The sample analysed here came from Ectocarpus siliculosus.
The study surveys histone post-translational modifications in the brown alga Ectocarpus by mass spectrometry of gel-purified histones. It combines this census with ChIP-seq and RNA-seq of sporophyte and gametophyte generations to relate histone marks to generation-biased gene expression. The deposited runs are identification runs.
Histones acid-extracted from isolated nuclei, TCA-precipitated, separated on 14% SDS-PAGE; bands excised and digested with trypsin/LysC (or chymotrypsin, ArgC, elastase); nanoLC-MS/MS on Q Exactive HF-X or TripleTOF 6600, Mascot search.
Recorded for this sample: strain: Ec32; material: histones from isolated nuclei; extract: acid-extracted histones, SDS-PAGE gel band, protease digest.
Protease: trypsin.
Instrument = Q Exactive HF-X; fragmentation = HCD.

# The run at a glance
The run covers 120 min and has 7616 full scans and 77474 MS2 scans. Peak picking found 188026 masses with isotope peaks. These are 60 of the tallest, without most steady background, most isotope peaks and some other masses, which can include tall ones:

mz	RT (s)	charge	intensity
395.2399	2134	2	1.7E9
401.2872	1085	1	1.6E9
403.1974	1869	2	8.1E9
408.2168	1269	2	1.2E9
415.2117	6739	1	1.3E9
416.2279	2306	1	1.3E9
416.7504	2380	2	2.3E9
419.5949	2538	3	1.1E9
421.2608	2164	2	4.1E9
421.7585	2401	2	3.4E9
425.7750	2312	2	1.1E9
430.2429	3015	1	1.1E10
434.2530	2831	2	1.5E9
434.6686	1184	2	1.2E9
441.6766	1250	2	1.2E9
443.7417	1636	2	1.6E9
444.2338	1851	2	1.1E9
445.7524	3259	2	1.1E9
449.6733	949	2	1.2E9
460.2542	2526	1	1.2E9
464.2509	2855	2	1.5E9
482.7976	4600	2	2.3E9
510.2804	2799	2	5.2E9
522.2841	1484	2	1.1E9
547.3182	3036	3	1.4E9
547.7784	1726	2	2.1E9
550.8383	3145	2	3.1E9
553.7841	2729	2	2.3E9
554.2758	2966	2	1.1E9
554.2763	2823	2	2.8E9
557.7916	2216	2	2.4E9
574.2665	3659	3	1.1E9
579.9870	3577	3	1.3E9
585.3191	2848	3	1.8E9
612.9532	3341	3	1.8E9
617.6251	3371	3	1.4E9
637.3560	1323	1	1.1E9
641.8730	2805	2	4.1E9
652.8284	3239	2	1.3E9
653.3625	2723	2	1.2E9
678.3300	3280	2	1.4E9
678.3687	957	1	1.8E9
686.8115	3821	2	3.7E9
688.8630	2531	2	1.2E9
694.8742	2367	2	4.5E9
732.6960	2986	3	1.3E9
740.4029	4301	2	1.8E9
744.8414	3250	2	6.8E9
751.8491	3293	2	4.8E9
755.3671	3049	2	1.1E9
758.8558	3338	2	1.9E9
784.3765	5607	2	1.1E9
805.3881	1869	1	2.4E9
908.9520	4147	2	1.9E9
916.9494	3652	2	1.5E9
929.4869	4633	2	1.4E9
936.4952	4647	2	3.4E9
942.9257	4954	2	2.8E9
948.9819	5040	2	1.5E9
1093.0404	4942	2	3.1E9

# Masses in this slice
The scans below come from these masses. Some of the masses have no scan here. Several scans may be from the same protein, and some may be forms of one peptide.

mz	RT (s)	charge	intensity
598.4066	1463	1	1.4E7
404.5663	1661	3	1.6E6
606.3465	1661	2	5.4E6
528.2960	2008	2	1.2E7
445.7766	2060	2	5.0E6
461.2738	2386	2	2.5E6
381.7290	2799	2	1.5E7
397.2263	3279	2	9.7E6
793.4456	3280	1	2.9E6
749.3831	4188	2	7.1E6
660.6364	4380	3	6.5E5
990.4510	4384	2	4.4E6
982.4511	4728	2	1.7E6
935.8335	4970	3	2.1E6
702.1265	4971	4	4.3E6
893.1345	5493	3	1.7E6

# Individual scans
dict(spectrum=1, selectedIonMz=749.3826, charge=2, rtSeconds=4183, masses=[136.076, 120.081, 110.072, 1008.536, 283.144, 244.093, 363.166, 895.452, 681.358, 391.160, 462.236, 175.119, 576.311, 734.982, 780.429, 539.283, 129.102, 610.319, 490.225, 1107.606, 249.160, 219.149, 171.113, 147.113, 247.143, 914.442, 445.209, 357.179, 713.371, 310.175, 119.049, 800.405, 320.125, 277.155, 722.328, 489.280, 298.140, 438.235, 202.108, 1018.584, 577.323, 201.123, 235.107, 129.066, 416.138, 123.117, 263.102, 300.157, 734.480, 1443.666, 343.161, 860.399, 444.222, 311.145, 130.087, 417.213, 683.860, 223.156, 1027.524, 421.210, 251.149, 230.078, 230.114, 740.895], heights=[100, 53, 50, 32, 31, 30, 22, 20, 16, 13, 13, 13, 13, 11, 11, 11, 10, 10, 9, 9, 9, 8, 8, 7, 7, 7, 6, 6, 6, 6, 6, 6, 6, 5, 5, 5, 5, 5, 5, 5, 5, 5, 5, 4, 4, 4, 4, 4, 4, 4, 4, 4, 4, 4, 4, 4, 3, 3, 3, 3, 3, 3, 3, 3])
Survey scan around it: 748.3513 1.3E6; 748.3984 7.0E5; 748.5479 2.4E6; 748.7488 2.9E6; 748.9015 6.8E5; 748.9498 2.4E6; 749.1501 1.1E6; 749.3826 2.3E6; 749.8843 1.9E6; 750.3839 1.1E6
Best hit: AGDFVLDVAATQYK
ID confidence: 99%
Peak identities:
- immonium Y, 136.076
- immonium F, 120.081
- y_9, 1008.536
- b_3, 244.093
- a_4, 363.166
- y_8, 895.452
- y_6, 681.358
- b_4, 391.160
- a_5, 462.236
- y_7, 780.429
- y_4, 539.283
- y_1-H2O, 129.102
- y_5, 610.319
- b_5, 490.225
- y_10, 1107.606
- int(FV-CO), 219.149
- int(VA), 171.113
- y_1, 147.113
- int(FV), 247.143
- int(DVAA), 357.179
- y_2, 310.175
- int(GDF), 320.125
- y_3, 438.235
- int(DF-CO), 235.107
- b_2, 129.066
- int(DF), 263.102
- y_1-NH3, 130.087
- y_3-NH3, 421.210
- int(TQ), 230.114
Probable co-eluting peptide: YFNDADLHETADYTHIIYIGNEDLNSHSAATAR (5+), giving y_1 175.119, y_5 489.280, y_6 576.311, y_7 713.371, y_8 800.405, y_9 914.442, y_10 1027.524

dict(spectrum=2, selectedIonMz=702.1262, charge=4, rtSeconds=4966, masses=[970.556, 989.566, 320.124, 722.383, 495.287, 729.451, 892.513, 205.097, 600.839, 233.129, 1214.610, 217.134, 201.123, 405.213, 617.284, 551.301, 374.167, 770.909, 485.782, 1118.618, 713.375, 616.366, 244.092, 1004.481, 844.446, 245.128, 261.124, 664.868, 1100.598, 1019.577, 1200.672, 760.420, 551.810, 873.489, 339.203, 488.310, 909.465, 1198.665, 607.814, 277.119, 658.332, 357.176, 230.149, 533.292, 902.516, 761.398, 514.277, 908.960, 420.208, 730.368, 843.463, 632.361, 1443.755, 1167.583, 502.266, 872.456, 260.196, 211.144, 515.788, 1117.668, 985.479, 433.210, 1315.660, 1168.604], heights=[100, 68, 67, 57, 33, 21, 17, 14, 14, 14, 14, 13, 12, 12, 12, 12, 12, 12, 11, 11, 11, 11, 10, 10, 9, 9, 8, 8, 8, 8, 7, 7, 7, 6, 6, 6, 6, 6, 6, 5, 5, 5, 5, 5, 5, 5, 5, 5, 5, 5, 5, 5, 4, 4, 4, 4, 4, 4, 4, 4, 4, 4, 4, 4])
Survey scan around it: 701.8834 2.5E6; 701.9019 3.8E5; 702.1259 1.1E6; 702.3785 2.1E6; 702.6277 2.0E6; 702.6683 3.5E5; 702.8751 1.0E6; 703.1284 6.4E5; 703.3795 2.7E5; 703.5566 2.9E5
Best hit: KTPLPDHIQAVQDPFEPYLQDIIK
ID confidence: 99%
Peak identities:
- y_8, 989.566
- b_13 2+, 722.383
- y_8 2+, 495.287
- y_6, 729.451
- y_7, 892.513
- b_11 2+, 600.839
- int(PY-CO), 233.129
- int(PF-CO), 217.134
- int(YLQ), 405.213
- b_10 2+, 551.301
- b_14 2+, 770.909
- y_9, 1118.618
- b_13-H2O 2+, 713.375
- y_5, 616.366
- int(QD), 244.092
- b_15 2+, 844.446
- int(PF), 245.128
- int(PY), 261.124
- b_12 2+, 664.868
- y_9-H2O, 1100.598
- b_11, 1200.672
- y_4, 488.310
- b_16 2+ 13C, 909.465
- int(FE), 277.119
- int(LQD), 357.176
- b_2, 230.149
- b_8, 902.516
- b_14 3+, 514.277
- b_16 2+, 908.960
- y_12-H2O 2+, 730.368
- b_13, 1443.755
- int(PYLQ), 502.266
- y_2, 260.196
- int(PL), 211.144
- b_9 2+, 515.788
Probable co-eluting peptide: GFDIPLQVLSGEK (2+), giving b_2 205.097, b_3 320.124, y_4 420.208, b_4 433.210, y_5 533.292, y_6 632.361, y_7 760.420, y_9 970.556, y_11 1198.665

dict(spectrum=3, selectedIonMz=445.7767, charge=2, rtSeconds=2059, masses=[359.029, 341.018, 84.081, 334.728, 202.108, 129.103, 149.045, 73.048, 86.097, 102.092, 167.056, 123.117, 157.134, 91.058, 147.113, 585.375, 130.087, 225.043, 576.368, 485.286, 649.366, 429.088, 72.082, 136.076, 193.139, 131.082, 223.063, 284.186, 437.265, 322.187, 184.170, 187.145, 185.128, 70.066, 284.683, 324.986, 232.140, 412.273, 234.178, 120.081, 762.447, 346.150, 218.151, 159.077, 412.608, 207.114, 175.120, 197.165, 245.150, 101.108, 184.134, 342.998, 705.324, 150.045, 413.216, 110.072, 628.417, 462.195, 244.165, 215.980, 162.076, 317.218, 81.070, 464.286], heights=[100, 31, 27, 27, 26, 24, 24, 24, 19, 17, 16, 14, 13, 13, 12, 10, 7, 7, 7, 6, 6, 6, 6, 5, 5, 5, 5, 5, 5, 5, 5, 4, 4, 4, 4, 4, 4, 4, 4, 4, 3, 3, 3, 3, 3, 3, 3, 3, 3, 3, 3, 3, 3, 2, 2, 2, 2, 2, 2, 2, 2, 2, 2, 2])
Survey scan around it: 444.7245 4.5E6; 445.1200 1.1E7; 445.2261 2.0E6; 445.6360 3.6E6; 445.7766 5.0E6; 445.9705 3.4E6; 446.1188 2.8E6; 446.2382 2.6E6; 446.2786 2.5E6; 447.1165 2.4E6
Best hit: KLNAFGLK
ID confidence: 90%
Peak identities:
- immonium K-NH3, 84.081
- y_1-H2O, 129.103
- immonium L/I, 86.097
- y_1, 147.113
- y_1-NH3, 130.087
- y_6, 649.366
- parent-NH3 2+, 437.265
- immonium F, 120.081
- y_7, 762.447
- a_1, 101.108
- y_3, 317.218
- y_4, 464.286

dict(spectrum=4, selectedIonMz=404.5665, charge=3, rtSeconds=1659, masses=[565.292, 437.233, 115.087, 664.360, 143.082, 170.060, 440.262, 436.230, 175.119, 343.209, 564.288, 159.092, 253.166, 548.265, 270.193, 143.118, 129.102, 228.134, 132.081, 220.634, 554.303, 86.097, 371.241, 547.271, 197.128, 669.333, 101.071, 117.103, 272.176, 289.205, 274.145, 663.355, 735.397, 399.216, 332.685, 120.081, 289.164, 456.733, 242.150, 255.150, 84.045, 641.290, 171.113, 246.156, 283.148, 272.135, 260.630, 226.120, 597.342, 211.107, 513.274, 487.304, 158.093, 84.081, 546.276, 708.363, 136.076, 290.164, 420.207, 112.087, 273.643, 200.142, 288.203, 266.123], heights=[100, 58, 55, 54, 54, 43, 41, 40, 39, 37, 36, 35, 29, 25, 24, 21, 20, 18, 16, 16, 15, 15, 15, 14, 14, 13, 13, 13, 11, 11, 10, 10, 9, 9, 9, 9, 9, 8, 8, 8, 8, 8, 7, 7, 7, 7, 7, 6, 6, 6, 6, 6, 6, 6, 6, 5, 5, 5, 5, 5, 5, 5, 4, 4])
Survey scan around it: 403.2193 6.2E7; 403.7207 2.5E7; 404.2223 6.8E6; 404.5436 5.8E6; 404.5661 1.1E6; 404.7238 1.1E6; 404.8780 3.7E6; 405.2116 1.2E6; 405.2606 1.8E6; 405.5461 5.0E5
Best hit: RLTPEQQLAR
ID confidence: 90%
Peak identities:
- y_1, 175.119
- b_2-NH3, 253.166
- b_2, 270.193
- immonium L/I, 86.097
- b_3, 371.241
- immonium Q, 101.071
- immonium E-H2O, 84.045
- y_2, 246.156
- b_5, 597.342
- y_4, 487.304
- y_1-NH3, 158.093
- b_6-NH3, 708.363
- b_5-H2O 2+, 290.164
- immonium R-NH3, 112.087
Probable co-eluting peptide: WIDKDNPPAR (3+), giving y_3 343.209, y_4 440.262, y_5 554.303, y_6 669.333

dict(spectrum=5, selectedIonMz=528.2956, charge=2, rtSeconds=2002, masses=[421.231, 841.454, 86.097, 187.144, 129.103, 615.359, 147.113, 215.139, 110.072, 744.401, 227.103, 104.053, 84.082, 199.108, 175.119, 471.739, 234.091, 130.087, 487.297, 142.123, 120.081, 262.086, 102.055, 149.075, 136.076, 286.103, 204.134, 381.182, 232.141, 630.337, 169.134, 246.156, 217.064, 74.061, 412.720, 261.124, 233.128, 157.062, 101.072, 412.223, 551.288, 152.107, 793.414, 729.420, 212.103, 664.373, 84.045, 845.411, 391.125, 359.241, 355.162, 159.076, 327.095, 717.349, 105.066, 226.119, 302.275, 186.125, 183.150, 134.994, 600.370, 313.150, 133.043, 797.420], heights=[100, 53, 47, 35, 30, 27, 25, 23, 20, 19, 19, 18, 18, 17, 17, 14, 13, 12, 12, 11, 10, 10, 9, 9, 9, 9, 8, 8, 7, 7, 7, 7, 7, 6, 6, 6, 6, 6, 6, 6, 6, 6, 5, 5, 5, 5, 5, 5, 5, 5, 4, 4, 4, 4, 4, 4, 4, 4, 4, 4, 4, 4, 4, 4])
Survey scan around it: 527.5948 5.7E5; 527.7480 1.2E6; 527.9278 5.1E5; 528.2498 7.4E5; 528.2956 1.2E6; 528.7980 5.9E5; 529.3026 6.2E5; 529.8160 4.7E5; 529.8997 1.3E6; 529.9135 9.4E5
Relative to scan 4, this peptide measures about 156.10 Da lighter. Recurring here: scan 4's y_1, y_2 and y_4. Shifted by that mass: scan 4's b_3 to 215.139 (b_2 here).
Best hit: LTPEQQLAR
ID confidence: 99%
Peak identities:
- y_7 2+, 421.231
- y_7, 841.454
- immonium L/I, 86.097
- a_2, 187.144
- y_5, 615.359
- b_2, 215.139
- y_6, 744.401
- int(PE), 227.103
- int(TP), 199.108
- y_1, 175.119
- y_4, 487.297
- immonium E, 102.055
- y_2, 246.156
- immonium T, 74.061
- y_7-NH3 2+, 412.720
- immonium Q, 101.072
- y_7-H2O 2+, 412.223
- b_5-H2O, 551.288
- b_7-NH3, 793.414
- immonium E-H2O, 84.045
- y_3, 359.241
- int(PEQ), 355.162

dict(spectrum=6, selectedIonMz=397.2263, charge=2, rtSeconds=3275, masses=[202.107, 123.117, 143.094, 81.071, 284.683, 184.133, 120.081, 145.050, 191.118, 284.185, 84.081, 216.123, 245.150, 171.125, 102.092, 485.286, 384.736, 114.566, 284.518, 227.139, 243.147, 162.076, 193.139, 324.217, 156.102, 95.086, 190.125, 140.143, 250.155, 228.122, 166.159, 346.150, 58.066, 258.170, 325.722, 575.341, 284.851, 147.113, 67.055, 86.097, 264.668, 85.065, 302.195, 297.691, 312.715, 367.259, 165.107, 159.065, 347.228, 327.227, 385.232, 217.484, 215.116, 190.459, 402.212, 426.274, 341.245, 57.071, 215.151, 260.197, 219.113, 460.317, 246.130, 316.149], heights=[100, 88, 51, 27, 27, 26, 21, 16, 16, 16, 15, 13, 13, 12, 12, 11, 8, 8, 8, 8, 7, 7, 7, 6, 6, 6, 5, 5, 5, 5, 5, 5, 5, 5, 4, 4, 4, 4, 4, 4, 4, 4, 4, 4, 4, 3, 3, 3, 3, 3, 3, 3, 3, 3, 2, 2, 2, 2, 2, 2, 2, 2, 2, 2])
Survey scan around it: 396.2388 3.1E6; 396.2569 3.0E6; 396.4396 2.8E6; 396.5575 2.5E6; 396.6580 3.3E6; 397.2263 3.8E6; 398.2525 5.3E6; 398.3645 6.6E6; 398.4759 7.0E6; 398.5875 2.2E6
Best hit: AFDISLK
ID confidence: 90%
Peak identities:
- immonium F, 120.081
- a_2, 191.118
- immonium K-NH3, 84.081
- y_5, 575.341
- y_1, 147.113
- immonium L/I, 86.097
- y_3, 347.228
- y_2, 260.197
- b_2, 219.113
- y_4, 460.317

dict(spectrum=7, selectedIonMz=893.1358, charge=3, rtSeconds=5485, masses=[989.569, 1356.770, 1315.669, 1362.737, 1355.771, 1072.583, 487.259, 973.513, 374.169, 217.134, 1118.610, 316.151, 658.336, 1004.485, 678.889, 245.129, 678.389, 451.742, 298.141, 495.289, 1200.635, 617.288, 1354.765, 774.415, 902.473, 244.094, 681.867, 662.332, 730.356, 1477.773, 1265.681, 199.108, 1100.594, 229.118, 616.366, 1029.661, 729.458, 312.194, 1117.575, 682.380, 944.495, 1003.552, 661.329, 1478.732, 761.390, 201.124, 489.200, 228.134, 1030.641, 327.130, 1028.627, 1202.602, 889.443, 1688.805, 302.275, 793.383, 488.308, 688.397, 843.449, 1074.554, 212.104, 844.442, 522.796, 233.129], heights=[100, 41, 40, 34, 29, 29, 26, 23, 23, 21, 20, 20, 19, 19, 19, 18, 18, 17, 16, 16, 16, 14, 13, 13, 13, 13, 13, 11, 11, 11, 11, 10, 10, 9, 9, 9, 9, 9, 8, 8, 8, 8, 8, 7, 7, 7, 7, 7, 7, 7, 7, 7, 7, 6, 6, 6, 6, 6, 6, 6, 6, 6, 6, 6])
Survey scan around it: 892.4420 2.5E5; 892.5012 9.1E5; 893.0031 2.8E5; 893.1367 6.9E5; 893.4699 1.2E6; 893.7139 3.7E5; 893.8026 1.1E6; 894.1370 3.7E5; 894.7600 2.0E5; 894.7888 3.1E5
Compared with scan 2, the neutral mass is about 128.09 Da lighter. Recurring here: scan 2's y_4, y_5, y_6, y_8, y_8 2+ and y_9. Moved by the same mass, divided by the ion's charge: scan 2's b_8 to 774.415 (b_7 here), b_9 2+ to 451.742 (b_8 2+ here), b_10 2+ to 487.259 (b_9 2+ here), b_11 to 1072.583 (b_10 here), b_13 to 1315.669 (b_12 here).
Best hit: TPLPDHIQAVQDPFEPYLQDIIK
ID confidence: 99%
Peak identities:
- y_8, 989.569
- b_12, 1315.669
- y_11, 1362.737
- b_10, 1072.583
- b_9 2+, 487.259
- b_9, 973.513
- int(PFE), 374.169
- int(PF-CO), 217.134
- y_9, 1118.610
- b_12 2+, 658.336
- int(PF), 245.129
- b_8 2+, 451.742
- y_8 2+, 495.289
- b_11, 1200.635
- b_7, 774.415
- b_8, 902.473
- int(QD), 244.094
- y_11 2+, 681.867
- y_12, 1477.773
- y_10, 1265.681
- b_2, 199.108
- y_9-H2O, 1100.594
- int(DI), 229.118
- y_5, 616.366
- y_6, 729.458
- b_3, 312.194
- b_6, 661.329
- int(DI-CO), 201.124
- int(DPFE), 489.200
- int(VQ), 228.134
- y_4, 488.308
- y_14-NH3 2+, 844.442

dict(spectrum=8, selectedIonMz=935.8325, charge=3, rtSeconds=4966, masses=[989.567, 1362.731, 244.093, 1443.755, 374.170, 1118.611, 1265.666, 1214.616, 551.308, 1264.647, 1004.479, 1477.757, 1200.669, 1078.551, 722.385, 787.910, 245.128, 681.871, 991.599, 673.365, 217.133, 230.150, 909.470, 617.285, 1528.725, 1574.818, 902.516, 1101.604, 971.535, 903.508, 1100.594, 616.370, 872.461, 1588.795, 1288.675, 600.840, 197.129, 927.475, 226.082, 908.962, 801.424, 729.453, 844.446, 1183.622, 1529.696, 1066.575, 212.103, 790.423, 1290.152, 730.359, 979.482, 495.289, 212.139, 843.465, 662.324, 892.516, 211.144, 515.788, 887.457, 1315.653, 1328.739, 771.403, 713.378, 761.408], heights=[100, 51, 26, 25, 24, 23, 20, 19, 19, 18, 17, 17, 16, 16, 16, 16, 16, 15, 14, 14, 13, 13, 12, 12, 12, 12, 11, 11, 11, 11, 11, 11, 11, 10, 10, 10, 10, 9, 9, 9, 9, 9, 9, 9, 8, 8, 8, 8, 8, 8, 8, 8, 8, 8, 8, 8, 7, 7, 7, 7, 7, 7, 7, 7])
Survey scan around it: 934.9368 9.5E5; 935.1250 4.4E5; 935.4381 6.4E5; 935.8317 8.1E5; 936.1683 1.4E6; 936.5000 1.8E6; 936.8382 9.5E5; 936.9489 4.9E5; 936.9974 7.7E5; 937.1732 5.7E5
The same neutral mass as scan 2, in a different charge state and at about the same time. Recurring here: scan 2's b_15 2+, b_16 2+, y_5, y_6, y_7, y_8, y_8 2+ and y_9.
Best hit: KTPLPDHIQAVQDPFEPYLQDIIK
ID confidence: 99%
Peak identities:
- y_8, 989.567
- y_11, 1362.731
- int(QD), 244.093
- b_13, 1443.755
- int(PFE), 374.170
- y_9, 1118.611
- y_10, 1265.666
- b_10 2+, 551.308
- b_22-H2O 2+, 1264.647
- y_12, 1477.757
- b_11, 1200.669
- b_13 2+, 722.385
- int(PF), 245.128
- y_11 2+, 681.871
- int(PLPDHI), 673.365
- int(PF-CO), 217.133
- b_2, 230.150
- b_16 2+ 13C, 909.470
- b_8, 902.516
- b_10, 1101.604
- y_9-H2O, 1100.594
- y_5, 616.370
- y_13-NH3, 1588.795
- y_22 2+, 1288.675
- b_11 2+, 600.840
- b_16 2+, 908.962
- y_6, 729.453
- b_15 2+, 844.446
- y_8 2+, 495.289
- b_2-H2O, 212.139
- int(PDHIQA), 662.324
- y_7, 892.516
- int(PL), 211.144
- b_9 2+, 515.788
- b_12, 1328.739
- b_13-H2O 2+, 713.378

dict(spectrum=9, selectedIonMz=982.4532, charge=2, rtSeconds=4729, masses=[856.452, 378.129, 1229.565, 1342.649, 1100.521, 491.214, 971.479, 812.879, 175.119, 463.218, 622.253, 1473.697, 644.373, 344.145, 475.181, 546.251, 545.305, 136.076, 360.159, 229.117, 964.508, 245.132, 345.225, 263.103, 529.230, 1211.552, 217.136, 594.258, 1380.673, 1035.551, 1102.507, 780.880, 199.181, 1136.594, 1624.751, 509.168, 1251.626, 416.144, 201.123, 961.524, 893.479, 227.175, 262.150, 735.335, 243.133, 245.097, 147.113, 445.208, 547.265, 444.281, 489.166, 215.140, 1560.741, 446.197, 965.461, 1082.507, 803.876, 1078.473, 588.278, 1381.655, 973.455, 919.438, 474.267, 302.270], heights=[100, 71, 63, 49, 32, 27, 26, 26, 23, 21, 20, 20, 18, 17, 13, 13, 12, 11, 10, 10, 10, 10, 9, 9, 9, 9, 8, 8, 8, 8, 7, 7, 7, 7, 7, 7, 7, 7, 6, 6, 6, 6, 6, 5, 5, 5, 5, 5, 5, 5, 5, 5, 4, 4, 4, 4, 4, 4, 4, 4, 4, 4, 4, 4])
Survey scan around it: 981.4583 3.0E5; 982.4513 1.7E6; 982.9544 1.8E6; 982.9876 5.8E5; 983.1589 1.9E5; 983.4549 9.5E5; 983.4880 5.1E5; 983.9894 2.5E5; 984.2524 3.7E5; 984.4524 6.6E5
Best hit: FDDLMIEEDPDVAEAVR
ID confidence: 99%
Peak identities:
- y_8, 856.452
- b_3, 378.129
- y_11, 1229.565
- y_12, 1342.649
- y_10, 1100.521
- b_4, 491.214
- y_9, 971.479
- y_1, 175.119
- a_4, 463.218
- b_5, 622.253
- y_13, 1473.697
- y_6, 644.373
- int(DDL), 344.145
- y_5, 545.305
- int(DLM), 360.159
- int(DL), 229.117
- int(LM), 245.132
- y_3, 345.225
- b_2, 263.103
- y_11-H2O, 1211.552
- int(LM-CO), 217.136
- a_5, 594.258
- int(DL-CO), 201.123
- b_6, 735.335
- int(IE), 243.133
- int(IE-CO), 215.140
- y_10-H2O, 1082.507
- parent-H2O 2+, 973.455
- y_4, 474.267

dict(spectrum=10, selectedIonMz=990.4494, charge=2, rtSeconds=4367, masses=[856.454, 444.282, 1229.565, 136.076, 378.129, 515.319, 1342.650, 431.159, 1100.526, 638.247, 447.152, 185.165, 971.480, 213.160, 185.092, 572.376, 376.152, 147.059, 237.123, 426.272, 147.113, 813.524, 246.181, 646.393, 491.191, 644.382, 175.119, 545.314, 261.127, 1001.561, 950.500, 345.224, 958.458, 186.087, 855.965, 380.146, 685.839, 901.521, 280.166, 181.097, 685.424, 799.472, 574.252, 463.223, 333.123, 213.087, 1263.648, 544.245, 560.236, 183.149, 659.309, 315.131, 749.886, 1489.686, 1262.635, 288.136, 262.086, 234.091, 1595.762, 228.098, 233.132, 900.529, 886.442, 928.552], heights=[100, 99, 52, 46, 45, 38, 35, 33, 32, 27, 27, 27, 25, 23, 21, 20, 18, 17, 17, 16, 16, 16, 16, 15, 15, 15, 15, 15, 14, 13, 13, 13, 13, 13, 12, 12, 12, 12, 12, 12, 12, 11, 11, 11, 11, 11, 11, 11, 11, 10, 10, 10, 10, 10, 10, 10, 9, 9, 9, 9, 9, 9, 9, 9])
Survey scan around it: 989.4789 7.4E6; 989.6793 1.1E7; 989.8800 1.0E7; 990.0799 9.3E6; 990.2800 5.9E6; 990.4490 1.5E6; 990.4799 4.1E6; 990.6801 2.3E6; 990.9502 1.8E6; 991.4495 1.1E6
Relative to scan 9, the neutral mass is about 15.99 Da heavier. Shared peaks include scan 9's b_3, y_1, y_3, y_8, y_9, y_10, y_11 and y_12. Shifted by that mass: that scan's b_5 to 638.247, y_13 to 1489.686.
Best hit: FDDLM(ox)IEEDPDVAEAVR
ID confidence: 99%
Peak identities:
- y_8, 856.454
- y_11, 1229.565
- b_3, 378.129
- y_12, 1342.650
- y_10, 1100.526
- b_5, 638.247
- y_9, 971.480
- int(DLM(ox)), 376.152
- y_1, 175.119
- y_3, 345.224
- b_5-CH4SO, 574.252
- y_13, 1489.686

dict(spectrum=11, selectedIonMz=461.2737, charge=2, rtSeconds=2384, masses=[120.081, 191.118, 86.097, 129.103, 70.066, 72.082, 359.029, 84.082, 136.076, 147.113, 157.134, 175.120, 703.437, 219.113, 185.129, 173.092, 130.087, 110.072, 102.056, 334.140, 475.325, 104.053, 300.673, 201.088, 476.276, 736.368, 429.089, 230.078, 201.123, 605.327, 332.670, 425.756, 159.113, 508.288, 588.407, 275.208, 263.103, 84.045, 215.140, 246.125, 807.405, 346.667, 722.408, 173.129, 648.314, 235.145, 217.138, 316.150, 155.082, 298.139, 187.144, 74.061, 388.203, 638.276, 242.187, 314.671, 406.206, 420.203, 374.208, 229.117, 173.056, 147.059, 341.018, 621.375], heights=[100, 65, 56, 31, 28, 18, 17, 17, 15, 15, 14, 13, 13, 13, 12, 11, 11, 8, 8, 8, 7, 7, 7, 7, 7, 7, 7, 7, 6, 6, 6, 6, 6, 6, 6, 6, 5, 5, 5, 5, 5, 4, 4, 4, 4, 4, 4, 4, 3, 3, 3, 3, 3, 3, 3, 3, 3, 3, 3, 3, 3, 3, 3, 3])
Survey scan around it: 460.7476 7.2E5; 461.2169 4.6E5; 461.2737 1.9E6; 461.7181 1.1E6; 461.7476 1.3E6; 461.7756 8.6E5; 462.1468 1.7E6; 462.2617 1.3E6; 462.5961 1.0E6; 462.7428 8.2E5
Compared with scan 6, the neutral mass is about 128.09 Da heavier. Shared peaks include scan 6's b_2 and y_1. Shifted by that mass: scan 6's y_3 to 475.325 (y_4 here), y_4 to 588.407 (y_5 here), y_5 to 703.437 (y_6 here).
Best hit: AFDISLKK
ID confidence: 99%
Peak identities:
- immonium F, 120.081
- a_2, 191.118
- immonium L/I, 86.097
- y_1-H2O, 129.103
- immonium K-NH3, 84.082
- y_1, 147.113
- y_6, 703.437
- b_2, 219.113
- y_1-NH3, 130.087
- b_3, 334.140
- y_4, 475.325
- int(IS), 201.123
- y_7 2+, 425.756
- y_5, 588.407
- y_2, 275.208
- int(FD), 263.103
- int(IS-CO), 173.129
- int(DIS), 316.150
- int(DIS-H2O), 298.139
- int(LK), 242.187
- int(DI), 229.117

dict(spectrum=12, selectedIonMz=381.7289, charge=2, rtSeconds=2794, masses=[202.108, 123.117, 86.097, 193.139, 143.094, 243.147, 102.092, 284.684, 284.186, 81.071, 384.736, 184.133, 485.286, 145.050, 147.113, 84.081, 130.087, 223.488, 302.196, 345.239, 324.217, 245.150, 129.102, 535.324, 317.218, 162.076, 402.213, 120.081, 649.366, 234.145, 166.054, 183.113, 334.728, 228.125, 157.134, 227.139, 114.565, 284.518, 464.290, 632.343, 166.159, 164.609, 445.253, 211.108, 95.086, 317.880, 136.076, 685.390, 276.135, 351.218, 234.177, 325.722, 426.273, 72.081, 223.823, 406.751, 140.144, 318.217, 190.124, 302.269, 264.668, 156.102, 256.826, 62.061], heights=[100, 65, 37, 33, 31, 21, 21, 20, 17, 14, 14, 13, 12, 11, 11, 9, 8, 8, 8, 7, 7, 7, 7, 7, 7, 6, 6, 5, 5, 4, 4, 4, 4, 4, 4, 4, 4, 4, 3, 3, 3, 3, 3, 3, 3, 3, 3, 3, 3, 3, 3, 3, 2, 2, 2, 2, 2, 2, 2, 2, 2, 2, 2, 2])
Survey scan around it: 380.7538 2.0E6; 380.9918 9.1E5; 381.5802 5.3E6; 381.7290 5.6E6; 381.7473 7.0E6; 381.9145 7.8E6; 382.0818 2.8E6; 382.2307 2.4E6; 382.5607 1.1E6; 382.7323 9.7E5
Relative to scan 3, the neutral mass is about 128.10 Da lighter. Shared peaks include scan 3's y_1, y_3, y_4 and y_6.
Best hit: LNAFGLK
ID confidence: 90%
Peak identities:
- immonium L/I, 86.097
- y_1, 147.113
- immonium K-NH3, 84.081
- y_1-NH3, 130.087
- y_1-H2O, 129.102
- y_5, 535.324
- y_3, 317.218
- immonium F, 120.081
- y_6, 649.366
- y_4, 464.290
- y_6-NH3, 632.343
- b_2-NH3, 211.108

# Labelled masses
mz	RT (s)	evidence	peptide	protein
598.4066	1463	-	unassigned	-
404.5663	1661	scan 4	RLTPEQQLAR	QCR
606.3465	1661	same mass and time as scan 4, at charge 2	RLTPEQQLAR	QCR
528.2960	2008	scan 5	LTPEQQLAR	QCR
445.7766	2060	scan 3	KLNAFGLK	QCR
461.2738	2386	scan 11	AFDISLKK	QCR
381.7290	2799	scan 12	LNAFGLK	QCR
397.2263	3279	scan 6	AFDISLK	QCR
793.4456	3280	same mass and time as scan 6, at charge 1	AFDISLK	QCR
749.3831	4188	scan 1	AGDFVLDVAATQYK	QCR
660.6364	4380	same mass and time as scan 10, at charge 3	FDDLM(ox)IEEDPDVAEAVR	QCR
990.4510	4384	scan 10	FDDLM(ox)IEEDPDVAEAVR	QCR
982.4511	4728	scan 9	FDDLMIEEDPDVAEAVR	QCR
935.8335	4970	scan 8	KTPLPDHIQAVQDPFEPYLQDIIK	QCR
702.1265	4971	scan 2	KTPLPDHIQAVQDPFEPYLQDIIK	QCR
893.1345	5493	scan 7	TPLPDHIQAVQDPFEPYLQDIIK	QCR

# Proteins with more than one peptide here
- Scans 1, 2, 3, 4, 5, 6, 7, 8, 9, 10, 11 and 12: 10 peptides of Ubiquinol cytochrome c reductase subunit QCR7 (QCR, D8LK78). These scans cover residues 8-21, 27-61 and 68-98 of its 113 residues.